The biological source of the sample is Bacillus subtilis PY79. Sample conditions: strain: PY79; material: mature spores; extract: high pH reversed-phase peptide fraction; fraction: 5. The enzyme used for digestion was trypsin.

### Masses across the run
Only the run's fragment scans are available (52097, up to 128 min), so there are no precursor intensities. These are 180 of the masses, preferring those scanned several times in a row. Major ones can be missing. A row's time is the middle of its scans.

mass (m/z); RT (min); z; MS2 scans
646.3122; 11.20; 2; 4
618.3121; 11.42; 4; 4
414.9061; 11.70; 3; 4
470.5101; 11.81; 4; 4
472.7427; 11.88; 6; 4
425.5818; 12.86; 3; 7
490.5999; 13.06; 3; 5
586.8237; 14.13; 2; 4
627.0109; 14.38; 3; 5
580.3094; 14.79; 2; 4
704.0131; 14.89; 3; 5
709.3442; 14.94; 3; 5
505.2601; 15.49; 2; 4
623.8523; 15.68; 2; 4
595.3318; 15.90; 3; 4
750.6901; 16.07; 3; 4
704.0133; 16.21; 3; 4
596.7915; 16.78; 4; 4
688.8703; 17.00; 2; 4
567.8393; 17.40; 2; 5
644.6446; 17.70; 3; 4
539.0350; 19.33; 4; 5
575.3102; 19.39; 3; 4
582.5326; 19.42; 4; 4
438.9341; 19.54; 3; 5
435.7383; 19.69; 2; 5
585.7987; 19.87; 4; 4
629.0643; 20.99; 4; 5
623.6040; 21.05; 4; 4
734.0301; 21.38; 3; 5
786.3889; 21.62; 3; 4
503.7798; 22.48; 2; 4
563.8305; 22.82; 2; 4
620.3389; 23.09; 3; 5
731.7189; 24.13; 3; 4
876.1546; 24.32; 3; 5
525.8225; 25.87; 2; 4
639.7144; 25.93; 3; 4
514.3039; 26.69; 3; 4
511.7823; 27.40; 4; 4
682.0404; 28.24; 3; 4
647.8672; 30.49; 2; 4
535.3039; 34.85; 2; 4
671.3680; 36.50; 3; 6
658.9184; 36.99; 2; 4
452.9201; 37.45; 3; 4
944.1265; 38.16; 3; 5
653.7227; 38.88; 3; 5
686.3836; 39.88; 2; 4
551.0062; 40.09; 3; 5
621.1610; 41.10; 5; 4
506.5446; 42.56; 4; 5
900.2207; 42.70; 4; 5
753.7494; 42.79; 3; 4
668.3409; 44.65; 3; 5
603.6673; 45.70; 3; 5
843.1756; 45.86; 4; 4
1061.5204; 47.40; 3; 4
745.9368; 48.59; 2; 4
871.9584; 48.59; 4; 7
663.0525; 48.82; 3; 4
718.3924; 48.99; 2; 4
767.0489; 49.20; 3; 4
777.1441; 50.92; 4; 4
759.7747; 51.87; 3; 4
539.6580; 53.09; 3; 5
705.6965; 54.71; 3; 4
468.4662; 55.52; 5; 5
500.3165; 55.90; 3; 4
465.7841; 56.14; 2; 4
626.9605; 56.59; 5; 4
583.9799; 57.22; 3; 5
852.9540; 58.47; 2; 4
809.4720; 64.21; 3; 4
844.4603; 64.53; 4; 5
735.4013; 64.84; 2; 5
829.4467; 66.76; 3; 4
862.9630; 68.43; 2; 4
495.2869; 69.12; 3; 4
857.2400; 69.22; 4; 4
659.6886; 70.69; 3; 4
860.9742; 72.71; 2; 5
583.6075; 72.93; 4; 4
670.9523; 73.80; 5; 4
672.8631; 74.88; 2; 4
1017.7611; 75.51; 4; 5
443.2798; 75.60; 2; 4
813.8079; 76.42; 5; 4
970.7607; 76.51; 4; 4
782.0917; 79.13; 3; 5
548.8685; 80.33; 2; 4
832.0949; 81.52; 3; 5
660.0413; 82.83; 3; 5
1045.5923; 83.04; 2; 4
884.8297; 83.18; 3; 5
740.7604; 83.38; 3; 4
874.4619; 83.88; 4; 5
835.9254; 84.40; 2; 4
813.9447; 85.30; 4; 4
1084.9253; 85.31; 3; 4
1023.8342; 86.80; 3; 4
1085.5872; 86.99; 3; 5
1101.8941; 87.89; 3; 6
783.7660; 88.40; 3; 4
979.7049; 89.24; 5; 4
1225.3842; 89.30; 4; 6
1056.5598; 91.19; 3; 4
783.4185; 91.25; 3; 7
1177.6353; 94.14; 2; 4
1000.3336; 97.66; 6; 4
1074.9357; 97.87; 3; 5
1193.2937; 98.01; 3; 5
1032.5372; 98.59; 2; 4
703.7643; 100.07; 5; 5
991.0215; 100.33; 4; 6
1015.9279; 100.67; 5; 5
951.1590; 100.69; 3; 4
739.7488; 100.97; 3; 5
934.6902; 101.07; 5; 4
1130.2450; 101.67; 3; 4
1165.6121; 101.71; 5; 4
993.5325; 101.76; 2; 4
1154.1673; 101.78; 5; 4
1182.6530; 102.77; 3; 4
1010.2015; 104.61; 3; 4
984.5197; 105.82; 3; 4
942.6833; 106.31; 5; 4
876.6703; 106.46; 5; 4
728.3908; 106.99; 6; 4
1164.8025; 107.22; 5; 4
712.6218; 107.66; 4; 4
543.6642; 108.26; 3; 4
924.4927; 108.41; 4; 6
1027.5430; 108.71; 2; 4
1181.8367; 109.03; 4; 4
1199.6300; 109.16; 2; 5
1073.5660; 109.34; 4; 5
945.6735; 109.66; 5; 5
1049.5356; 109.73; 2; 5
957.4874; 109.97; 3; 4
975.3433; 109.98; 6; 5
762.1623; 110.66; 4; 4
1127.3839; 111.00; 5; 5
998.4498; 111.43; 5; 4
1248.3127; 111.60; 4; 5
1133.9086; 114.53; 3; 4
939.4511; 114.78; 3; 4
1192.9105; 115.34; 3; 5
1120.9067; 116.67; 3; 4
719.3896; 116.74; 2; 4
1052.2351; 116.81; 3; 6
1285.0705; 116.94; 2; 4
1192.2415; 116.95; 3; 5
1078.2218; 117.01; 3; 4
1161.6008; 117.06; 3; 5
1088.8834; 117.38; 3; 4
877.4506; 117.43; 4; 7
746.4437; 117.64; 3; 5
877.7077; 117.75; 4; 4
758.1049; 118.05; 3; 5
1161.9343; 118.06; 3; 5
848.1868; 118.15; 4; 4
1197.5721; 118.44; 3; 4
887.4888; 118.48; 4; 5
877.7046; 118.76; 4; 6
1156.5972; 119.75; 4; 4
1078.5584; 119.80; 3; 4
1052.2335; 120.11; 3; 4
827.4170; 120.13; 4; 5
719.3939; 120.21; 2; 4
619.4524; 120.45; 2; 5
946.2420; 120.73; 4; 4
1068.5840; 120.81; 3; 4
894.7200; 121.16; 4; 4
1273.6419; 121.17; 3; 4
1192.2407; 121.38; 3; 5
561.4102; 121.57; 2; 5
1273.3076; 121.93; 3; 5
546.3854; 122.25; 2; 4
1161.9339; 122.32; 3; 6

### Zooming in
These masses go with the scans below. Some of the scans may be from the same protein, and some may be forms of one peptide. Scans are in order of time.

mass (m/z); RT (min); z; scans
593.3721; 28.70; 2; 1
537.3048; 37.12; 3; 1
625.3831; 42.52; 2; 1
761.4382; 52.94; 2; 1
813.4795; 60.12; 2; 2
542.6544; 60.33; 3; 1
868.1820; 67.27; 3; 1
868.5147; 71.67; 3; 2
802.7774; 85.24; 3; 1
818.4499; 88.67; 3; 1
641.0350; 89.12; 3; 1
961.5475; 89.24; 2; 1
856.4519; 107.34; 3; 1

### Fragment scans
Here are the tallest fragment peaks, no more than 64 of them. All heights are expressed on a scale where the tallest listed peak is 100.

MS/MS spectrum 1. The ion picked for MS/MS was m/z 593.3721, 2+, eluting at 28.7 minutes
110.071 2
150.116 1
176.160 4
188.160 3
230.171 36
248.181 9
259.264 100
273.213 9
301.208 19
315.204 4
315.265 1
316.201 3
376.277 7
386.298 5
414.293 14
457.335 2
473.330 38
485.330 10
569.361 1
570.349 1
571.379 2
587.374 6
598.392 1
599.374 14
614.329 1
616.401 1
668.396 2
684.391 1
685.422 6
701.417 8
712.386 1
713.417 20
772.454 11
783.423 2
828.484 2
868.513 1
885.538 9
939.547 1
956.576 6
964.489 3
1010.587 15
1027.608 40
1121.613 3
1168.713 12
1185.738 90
Candidate: [TMT6plex]-ALANNPK[TMT6plex], confident, 99%
From: Methionine import ATP-binding protein MetN (metN, O32169)
Peak annotations:
230.171 intact tag
273.213 a1
301.208 b1
376.277 y1
386.298 a2
414.293 b2
457.335 a3
473.330 y2
485.330 b3
569.361 y3-H2O
570.349 y3-NH3
571.379 a4
587.374 y3
599.374 b4
684.391 y4-NH3
685.422 a5
701.417 y4
713.417 b5
772.454 y5
868.513 y6-NH3
885.538 y6
1185.738 prec

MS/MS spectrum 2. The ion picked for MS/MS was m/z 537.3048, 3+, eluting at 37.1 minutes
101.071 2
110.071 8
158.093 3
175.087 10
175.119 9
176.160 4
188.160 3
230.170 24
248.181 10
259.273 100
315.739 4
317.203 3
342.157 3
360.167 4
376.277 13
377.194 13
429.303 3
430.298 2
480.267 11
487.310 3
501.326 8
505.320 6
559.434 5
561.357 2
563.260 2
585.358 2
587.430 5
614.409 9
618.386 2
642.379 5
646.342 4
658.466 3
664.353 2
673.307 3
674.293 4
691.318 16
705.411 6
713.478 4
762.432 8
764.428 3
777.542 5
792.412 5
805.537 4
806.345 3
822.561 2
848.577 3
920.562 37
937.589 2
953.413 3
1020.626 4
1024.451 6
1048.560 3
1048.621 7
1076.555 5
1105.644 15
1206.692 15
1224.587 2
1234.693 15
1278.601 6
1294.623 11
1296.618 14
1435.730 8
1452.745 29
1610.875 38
Candidate: [TMT6plex]-SYPSQLSGGQK[TMT6plex], probable, 90%
From: Methionine import ATP-binding protein MetN (metN, O32169)
Peak annotations:
101.071 Imm-Q
230.170 intact tag
317.203 b1
376.277 y1
480.267 b2
487.310 y2-NH3
561.357 y3
646.342 b4-H2O
664.353 b4
705.411 y5
792.412 b5

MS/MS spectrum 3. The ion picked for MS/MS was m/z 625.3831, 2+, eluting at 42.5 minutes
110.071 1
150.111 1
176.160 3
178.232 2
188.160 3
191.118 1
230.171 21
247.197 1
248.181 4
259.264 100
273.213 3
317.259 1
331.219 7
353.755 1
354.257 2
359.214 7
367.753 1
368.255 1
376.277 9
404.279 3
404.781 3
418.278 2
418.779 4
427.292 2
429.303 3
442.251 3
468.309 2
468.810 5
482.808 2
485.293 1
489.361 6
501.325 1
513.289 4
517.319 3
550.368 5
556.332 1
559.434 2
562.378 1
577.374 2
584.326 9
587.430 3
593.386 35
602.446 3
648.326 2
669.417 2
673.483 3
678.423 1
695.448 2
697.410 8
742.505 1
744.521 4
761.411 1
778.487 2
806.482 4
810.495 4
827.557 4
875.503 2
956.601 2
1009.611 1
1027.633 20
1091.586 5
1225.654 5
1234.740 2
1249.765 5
Candidate: [TMT6plex]-EM[Oxidation]AAILK[TMT6plex], probable, 90%
From: Large ribosomal subunit protein uL4 (rplD, P42921)
Peak annotations:
230.171 intact tag
331.219 a1
359.214 b1
376.277 y1
442.251 b2-CH4SO
489.361 y2
513.289 b3-CH4SO
584.326 b4-CH4SO
593.386 prec-CH4SO²⁺
602.446 y3
648.326 b4
673.483 y4
697.410 b5-CH4SO
744.521 y5
761.411 b5
810.495 b6-CH4SO
827.557 y6-CH4SO
1249.765 prec

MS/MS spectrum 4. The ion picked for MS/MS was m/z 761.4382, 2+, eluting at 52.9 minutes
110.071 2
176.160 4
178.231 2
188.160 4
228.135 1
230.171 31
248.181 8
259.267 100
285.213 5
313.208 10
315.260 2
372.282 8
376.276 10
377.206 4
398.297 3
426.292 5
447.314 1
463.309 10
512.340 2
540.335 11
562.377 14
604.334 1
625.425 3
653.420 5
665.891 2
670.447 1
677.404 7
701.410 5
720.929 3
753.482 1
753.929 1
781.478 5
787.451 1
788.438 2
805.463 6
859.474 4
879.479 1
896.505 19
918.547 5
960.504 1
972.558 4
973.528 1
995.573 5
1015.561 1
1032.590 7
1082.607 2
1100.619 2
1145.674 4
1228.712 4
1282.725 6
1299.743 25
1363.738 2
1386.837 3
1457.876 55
Candidate: [TMT6plex]-M[Oxidation]INLQDVSK[TMT6plex], confident, 99%
From: Methionine import ATP-binding protein MetN (metN, O32169)
Peak annotations:
230.171 intact tag
376.276 y1
377.206 b1
426.292 b2-CH4SO
463.309 y2
540.335 b3-CH4SO
562.377 y3
604.334 b3
653.420 b4-CH4SO
677.404 y4
781.478 b5-CH4SO
787.451 y5-H2O
788.438 y5-NH3
805.463 y5
896.505 b6-CH4SO
918.547 y6
960.504 b6
995.573 b7-CH4SO
1015.561 y7-NH3
1032.590 y7
1082.607 b8-CH4SO
1145.674 y8

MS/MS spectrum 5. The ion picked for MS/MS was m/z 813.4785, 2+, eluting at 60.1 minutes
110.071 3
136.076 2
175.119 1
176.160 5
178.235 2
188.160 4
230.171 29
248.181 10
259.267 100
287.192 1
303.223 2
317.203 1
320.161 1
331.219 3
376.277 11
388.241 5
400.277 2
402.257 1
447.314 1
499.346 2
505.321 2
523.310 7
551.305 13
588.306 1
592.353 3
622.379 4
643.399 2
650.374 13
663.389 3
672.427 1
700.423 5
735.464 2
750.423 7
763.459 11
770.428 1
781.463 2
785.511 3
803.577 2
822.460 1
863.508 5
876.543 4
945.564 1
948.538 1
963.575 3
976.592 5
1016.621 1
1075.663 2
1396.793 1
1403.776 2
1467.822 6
Candidate: [TMT6plex]-TGYVLLSASEK[TMT6plex], confident, 99%
From: Alkaline phosphatase synthesis sensor protein PhoR (phoR, P23545)
Peak annotations:
136.076 Imm-Y
230.171 intact tag
303.223 a1
320.161 internal GYV
331.219 b1
376.277 y1
388.241 b2
505.321 y2
523.310 a3
551.305 b3
592.353 y3
622.379 a4
650.374 b4
663.389 y4
735.464 a5
750.423 y5
763.459 b5
863.508 y6
876.543 b6
945.564 b7-H2O
963.575 b7
976.592 y7
1075.663 y8

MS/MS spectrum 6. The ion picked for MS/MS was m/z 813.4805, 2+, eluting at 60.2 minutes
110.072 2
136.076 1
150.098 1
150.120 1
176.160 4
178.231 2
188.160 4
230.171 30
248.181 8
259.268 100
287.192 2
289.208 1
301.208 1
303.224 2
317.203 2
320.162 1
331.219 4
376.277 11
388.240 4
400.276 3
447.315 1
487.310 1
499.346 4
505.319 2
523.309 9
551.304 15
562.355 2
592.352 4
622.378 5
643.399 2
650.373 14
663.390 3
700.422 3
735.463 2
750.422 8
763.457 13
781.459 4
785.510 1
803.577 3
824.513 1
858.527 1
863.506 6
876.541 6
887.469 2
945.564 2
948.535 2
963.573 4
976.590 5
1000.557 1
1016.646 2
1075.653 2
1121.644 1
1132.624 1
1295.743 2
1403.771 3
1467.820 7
The same precursor as scan 5 and at about the same time. The peaks in common include scan 5's y1, y2, y3, y4, y5, y6, y7 and y8.
Candidate: [TMT6plex]-TGYVLLSASEK[TMT6plex], confident, 99%
From: Alkaline phosphatase synthesis sensor protein PhoR (phoR, P23545)
Peak annotations:
136.076 Imm-Y
230.171 intact tag
303.224 a1
320.162 internal GYV
331.219 b1
376.277 y1
388.240 b2
487.310 y2-H2O
505.319 y2
523.309 a3
551.304 b3
592.352 y3
622.378 a4
650.373 b4
663.390 y4
735.463 a5
750.422 y5
763.457 b5
858.527 b6-H2O
863.506 y6
876.541 b6
945.564 b7-H2O
963.573 b7
976.590 y7
1075.653 y8
1121.644 b9
1295.743 y10

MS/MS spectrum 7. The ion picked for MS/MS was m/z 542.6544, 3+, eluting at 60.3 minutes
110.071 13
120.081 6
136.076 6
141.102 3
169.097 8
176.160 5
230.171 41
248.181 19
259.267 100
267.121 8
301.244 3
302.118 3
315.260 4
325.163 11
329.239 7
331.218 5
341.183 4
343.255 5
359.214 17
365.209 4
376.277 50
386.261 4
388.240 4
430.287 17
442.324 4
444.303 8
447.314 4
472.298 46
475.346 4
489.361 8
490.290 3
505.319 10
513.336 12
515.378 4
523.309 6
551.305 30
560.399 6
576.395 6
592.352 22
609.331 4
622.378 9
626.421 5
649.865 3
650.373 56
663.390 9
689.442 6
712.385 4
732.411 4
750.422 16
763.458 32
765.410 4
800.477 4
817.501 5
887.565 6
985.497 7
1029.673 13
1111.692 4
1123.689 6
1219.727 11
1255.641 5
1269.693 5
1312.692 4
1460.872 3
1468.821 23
The same neutral mass as scan 5, at another charge and at about the same time. The peaks in common include scan 5's b3, b4, b5, y1, y2, y3, y4 and y5.
Candidate: [TMT6plex]-TGYVLLSASEK[TMT6plex], confident, 99%
From: Alkaline phosphatase synthesis sensor protein PhoR (phoR, P23545)
Peak annotations:
136.076 Imm-Y
230.171 intact tag
331.218 b1
376.277 y1
388.240 b2
505.319 y2
523.309 a3
551.305 b3
592.352 y3
622.378 a4
650.373 b4
663.390 y4
732.411 y5-H2O
750.422 y5
763.458 b5

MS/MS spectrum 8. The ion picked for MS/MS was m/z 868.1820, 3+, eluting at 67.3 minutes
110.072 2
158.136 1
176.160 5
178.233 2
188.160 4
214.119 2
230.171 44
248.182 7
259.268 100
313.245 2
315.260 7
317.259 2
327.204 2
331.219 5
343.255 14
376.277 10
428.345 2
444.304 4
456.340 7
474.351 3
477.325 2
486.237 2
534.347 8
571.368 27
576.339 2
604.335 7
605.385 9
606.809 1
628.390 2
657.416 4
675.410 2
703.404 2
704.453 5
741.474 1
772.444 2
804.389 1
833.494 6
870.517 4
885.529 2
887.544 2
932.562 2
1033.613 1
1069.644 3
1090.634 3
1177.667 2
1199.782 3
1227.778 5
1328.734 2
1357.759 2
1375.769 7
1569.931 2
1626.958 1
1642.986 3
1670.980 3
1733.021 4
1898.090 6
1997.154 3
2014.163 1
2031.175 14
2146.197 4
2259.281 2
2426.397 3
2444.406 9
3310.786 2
Candidate: [TMT6plex]-LLN[Deamidated]GLEK[TMT6plex]PTSGTVEVAGTK[TMT6plex], confident, 99%
From: Methionine import ATP-binding protein MetN (metN, O32169)
Peak annotations:
230.171 intact tag
315.260 a1
343.255 b1
376.277 y1
428.345 a2
456.340 b2
477.325 y2
534.347 y3
571.368 b3
605.385 y4
628.390 b4
657.416 internal GLEK[TMT6plex]
704.453 y5
741.474 b5
833.494 y6
870.517 b6
885.529 b13²⁺
932.562 y7
1033.613 y8
1090.634 y9
1177.667 y10
1199.782 a7
1227.778 b7
1357.759 y12-H2O
1375.769 y12
1569.931 b11
1642.986 a12
1670.980 b12
1733.021 y13
2014.163 y16-H2O

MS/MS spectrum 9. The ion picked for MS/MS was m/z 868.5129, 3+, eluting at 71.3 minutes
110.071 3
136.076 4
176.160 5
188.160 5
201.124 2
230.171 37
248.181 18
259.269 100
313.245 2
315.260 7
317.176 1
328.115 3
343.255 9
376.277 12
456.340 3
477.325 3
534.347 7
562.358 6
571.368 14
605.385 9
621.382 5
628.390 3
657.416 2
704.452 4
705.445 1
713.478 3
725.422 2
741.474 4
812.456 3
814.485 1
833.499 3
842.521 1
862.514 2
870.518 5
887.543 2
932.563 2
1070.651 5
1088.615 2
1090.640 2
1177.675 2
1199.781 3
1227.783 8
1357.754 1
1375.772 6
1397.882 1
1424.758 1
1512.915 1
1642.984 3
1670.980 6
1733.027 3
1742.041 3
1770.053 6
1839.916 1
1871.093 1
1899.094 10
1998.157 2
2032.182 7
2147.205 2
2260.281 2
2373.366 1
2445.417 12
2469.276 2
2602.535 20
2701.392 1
Candidate: [TMT6plex]-LLN[Deamidated]GLEK[TMT6plex]PTSGTVEVAGTK[TMT6plex] at M+1, probable, 90%
From: Methionine import ATP-binding protein MetN (metN, O32169)
Peak annotations:
230.171 intact tag
315.260 a1
343.255 b1
376.277 y1
456.340 b2
477.325 y2
534.347 y3
571.368 b3
605.385 y4
628.390 b4
657.416 internal GLEK[TMT6plex]
704.452 y5
713.478 a5
741.474 b5
833.499 y6
842.521 a6
862.514 prec-NH3³⁺
870.518 b6
932.563 y7
1090.640 y9
1177.675 y10
1199.781 a7
1227.783 b7
1357.754 y12-H2O
1375.772 y12
1512.915 b10
1642.984 a12
1670.980 b12
1733.027 y13
1770.053 b13
1871.093 a14
1899.094 b14
1998.157 b15
2032.182 y16
2147.205 y17
2260.281 y18
2602.535 prec

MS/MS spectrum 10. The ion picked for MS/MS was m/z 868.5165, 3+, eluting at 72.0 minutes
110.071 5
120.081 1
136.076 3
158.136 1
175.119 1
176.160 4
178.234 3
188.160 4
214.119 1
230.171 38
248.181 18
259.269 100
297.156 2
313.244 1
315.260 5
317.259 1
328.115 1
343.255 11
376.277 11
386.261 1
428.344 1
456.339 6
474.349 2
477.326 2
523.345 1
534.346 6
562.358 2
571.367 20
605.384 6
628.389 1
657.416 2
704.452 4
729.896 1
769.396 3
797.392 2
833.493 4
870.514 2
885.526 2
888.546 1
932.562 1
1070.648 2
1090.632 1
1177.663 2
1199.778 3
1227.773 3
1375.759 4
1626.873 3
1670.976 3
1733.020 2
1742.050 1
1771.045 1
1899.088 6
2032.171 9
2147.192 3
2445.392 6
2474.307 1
Candidate: [TMT6plex]-LLN[Deamidated]GLEK[TMT6plex]PTSGTVEVAGTK[TMT6plex] at M+1, probable, 90%
From: Methionine import ATP-binding protein MetN (metN, O32169)
Peak annotations:
230.171 intact tag
315.260 a1
343.255 b1
376.277 y1
428.344 a2
456.339 b2
477.326 y2
534.346 y3
571.367 b3
605.384 y4
628.389 b4
657.416 internal GLEK[TMT6plex]
704.452 y5
833.493 y6
870.514 b6
885.526 b13²⁺
932.562 y7
1090.632 y9
1177.663 y10
1199.778 a7
1227.773 b7
1375.759 y12
1670.976 b12
1733.020 y13
1899.088 b14
2032.171 y16
2147.192 y17

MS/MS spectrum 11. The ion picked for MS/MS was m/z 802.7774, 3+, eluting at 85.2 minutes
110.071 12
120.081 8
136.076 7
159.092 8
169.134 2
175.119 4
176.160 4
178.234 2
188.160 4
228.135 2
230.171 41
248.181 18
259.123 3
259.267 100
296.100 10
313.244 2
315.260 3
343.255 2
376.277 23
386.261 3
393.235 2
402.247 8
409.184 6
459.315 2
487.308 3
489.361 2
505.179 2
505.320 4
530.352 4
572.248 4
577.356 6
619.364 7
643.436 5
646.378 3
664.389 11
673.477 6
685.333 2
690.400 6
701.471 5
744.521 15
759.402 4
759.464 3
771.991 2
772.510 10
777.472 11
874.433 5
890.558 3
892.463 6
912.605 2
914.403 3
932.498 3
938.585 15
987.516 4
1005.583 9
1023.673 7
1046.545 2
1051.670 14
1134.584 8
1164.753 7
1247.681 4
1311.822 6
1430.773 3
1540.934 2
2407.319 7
Candidate: [TMT6plex]-YLASLLDAGNLNNQANEK[TMT6plex], probable, 90%
From: Alkaline phosphatase synthesis sensor protein PhoR (phoR, P23545)
Peak annotations:
136.076 Imm-Y
230.171 intact tag
376.277 y1
393.235 b1
487.308 y2-H2O
505.320 y2
577.356 b3
619.364 y3
646.378 b4-H2O
664.389 b4
690.400 y4
759.464 b5-H2O
777.472 b5
890.558 b6
932.498 y6
1005.583 b7
1046.545 y7
1247.681 b10

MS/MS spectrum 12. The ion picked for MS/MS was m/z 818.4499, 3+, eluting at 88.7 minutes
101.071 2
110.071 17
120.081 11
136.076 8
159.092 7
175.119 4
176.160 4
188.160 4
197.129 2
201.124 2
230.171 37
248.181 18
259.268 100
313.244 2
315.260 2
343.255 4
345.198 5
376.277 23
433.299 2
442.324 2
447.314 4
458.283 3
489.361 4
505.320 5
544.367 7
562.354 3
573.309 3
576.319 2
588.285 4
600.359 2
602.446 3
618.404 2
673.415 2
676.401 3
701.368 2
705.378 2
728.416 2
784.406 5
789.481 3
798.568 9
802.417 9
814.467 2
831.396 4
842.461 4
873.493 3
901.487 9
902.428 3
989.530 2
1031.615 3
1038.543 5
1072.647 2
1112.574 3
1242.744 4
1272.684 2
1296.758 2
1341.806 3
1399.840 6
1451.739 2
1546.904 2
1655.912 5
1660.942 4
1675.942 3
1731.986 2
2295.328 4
Candidate: [TMT6plex]-IEQQNFTLSIETFEPAK[TMT6plex], confident, 99%
From: Alkaline phosphatase synthesis sensor protein PhoR (phoR, P23545)
Peak annotations:
101.071 Imm-Q
120.081 Imm-F
230.171 intact tag
315.260 a1
343.255 b1
376.277 y1
447.314 y2
544.367 y3
600.359 b3
673.415 y4
728.416 b4
814.467 a5
842.461 b5
989.530 b6
1272.684 b9-H2O

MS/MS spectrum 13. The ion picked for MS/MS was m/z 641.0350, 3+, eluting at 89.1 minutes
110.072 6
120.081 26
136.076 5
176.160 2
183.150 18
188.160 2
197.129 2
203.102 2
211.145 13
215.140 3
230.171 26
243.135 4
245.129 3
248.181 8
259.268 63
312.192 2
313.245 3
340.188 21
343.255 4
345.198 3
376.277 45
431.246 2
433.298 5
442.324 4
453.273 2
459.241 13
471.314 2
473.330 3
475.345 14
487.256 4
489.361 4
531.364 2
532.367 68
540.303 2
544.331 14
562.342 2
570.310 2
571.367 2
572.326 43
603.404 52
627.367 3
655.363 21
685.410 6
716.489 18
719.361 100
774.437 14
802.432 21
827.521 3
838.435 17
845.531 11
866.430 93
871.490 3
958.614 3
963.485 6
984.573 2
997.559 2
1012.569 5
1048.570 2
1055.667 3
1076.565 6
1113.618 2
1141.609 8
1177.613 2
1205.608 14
Candidate: [TMT6plex]-DNIM[Oxidation]FPLEIAGVK[TMT6plex], confident, 99%
From: Methionine import ATP-binding protein MetN (metN, O32169)
Peak annotations:
120.081 Imm-F
183.150 internal PL-CO
211.145 internal PL
215.140 internal LE-CO
230.171 intact tag
243.135 internal LE
245.129 internal FP
340.188 internal PLE
345.198 b1
376.277 y1
431.246 a2
453.273 internal PLEI
459.241 b2
475.345 y2
487.256 internal FPLE
532.367 y3
544.331 a3
572.326 b3
603.404 y4
655.363 b4-CH4SO
716.489 y5
719.361 b4
802.432 b5-CH4SO
827.521 y6-H2O
838.435 a5
845.531 y6
866.430 b5
958.614 y7
963.485 b6
1012.569 b7-CH4SO
1048.570 a7
1055.667 y8
1076.565 b7
1141.609 b8-CH4SO
1177.613 a8
1205.608 b8

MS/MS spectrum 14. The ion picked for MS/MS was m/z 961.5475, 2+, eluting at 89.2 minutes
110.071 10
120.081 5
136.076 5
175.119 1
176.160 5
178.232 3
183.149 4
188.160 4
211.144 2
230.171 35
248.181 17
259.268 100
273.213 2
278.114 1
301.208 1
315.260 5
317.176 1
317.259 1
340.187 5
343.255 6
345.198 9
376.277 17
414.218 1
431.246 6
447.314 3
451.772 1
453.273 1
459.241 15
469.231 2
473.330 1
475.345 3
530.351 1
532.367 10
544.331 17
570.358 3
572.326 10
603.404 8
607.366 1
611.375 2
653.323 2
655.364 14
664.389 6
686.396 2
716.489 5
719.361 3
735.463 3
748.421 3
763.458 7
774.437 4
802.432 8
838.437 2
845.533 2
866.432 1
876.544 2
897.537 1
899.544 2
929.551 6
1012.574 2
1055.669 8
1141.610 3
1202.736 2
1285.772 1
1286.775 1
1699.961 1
Candidate: [TMT6plex]-DNIM[Oxidation]FPLEIAGVK[TMT6plex] at M+1, confident, 99%
From: Methionine import ATP-binding protein MetN (metN, O32169)
Peak annotations:
120.081 Imm-F
230.171 intact tag
340.187 internal PLE
345.198 b1
376.277 y1
431.246 a2
453.273 internal PLEI
459.241 b2
475.345 y2
532.367 y3
544.331 a3
572.326 b3
603.404 y4
655.364 b4-CH4SO
716.489 y5
719.361 b4
802.432 b5-CH4SO
838.437 a5
845.533 y6
866.432 b5
1012.574 b7-CH4SO
1055.669 y8
1141.610 b8-CH4SO
1202.736 y9
1285.772 y10-CH4SO
1286.775 y10-CH4SO isotope

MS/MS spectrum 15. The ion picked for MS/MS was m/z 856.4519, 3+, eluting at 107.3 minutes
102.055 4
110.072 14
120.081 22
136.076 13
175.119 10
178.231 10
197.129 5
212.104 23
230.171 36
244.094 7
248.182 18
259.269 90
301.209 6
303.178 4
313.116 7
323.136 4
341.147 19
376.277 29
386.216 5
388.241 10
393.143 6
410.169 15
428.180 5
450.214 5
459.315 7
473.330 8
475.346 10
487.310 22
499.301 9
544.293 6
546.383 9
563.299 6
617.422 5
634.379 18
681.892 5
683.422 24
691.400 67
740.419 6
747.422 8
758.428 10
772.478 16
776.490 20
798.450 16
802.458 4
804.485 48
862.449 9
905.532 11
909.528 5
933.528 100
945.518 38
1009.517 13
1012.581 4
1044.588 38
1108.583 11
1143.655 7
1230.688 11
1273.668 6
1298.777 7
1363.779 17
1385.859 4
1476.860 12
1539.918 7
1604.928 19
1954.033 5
Candidate: [TMT6plex]-ASVFGIEPNESVVFDAILM[Oxidation]QR, confident, 99%
From: Large ribosomal subunit protein uL4 (rplD, P42921)
Peak annotations:
102.055 Imm-E
120.081 Imm-F
175.119 y1
230.171 intact tag
301.209 b1
303.178 y2
323.136 internal EPN-H2O
341.147 internal EPN
386.216 y3-CH4SO
388.241 b2
428.180 internal PNES
450.214 y3
459.315 a3
487.310 b3
499.301 y4-CH4SO
563.299 y4
634.379 b4
683.422 y6-CH4SO
691.400 b5
747.422 y6
776.490 a6
798.450 y7-CH4SO
804.485 b6
862.449 y7
905.532 a7
933.528 b7
945.518 y8-CH4SO
1009.517 y8
1044.588 y9-CH4SO
1108.583 y9
1143.655 y10-CH4SO
1230.688 y11-CH4SO
1273.668 b10

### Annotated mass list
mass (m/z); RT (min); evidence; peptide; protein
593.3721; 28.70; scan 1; [TMT6plex]-ALANNPK[TMT6plex]; metN
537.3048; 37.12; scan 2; [TMT6plex]-SYPSQLSGGQK[TMT6plex]; metN
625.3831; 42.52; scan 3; [TMT6plex]-EM[Oxidation]AAILK[TMT6plex]; rplD
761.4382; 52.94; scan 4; [TMT6plex]-M[Oxidation]INLQDVSK[TMT6plex]; metN
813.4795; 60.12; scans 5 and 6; [TMT6plex]-TGYVLLSASEK[TMT6plex]; phoR
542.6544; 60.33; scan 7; [TMT6plex]-TGYVLLSASEK[TMT6plex]; phoR
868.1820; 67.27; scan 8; [TMT6plex]-LLN[Deamidated]GLEK[TMT6plex]PTSGTVEVAGTK[TMT6plex]; metN
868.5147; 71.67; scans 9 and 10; [TMT6plex]-LLN[Deamidated]GLEK[TMT6plex]PTSGTVEVAGTK[TMT6plex] at M+1; metN
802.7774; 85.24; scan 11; [TMT6plex]-YLASLLDAGNLNNQANEK[TMT6plex]; phoR
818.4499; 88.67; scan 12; [TMT6plex]-IEQQNFTLSIETFEPAK[TMT6plex]; phoR
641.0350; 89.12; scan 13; [TMT6plex]-DNIM[Oxidation]FPLEIAGVK[TMT6plex]; metN
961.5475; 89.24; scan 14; [TMT6plex]-DNIM[Oxidation]FPLEIAGVK[TMT6plex] at M+1; metN
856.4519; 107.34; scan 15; [TMT6plex]-ASVFGIEPNESVVFDAILM[Oxidation]QR; rplD

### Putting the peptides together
- Scans 1, 2, 4, 8, 9, 10, 13 and 14: 5 peptides of Methionine import ATP-binding protein MetN (metN, O32169). These scans cover residues 1-9, 50-68, 101-113, 136-146 and 154-160 of its 341 residues.
- Scans 3 and 15: 2 peptides of Large ribosomal subunit protein uL4 (rplD, P42921). These scans cover residues 21-41 and 138-144 of its 207 residues.
- Scans 5, 6, 7, 11 and 12: 3 peptides of Alkaline phosphatase synthesis sensor protein PhoR (phoR, P23545). These scans cover residues 49-66, 133-143 and 414-430 of its 579 residues.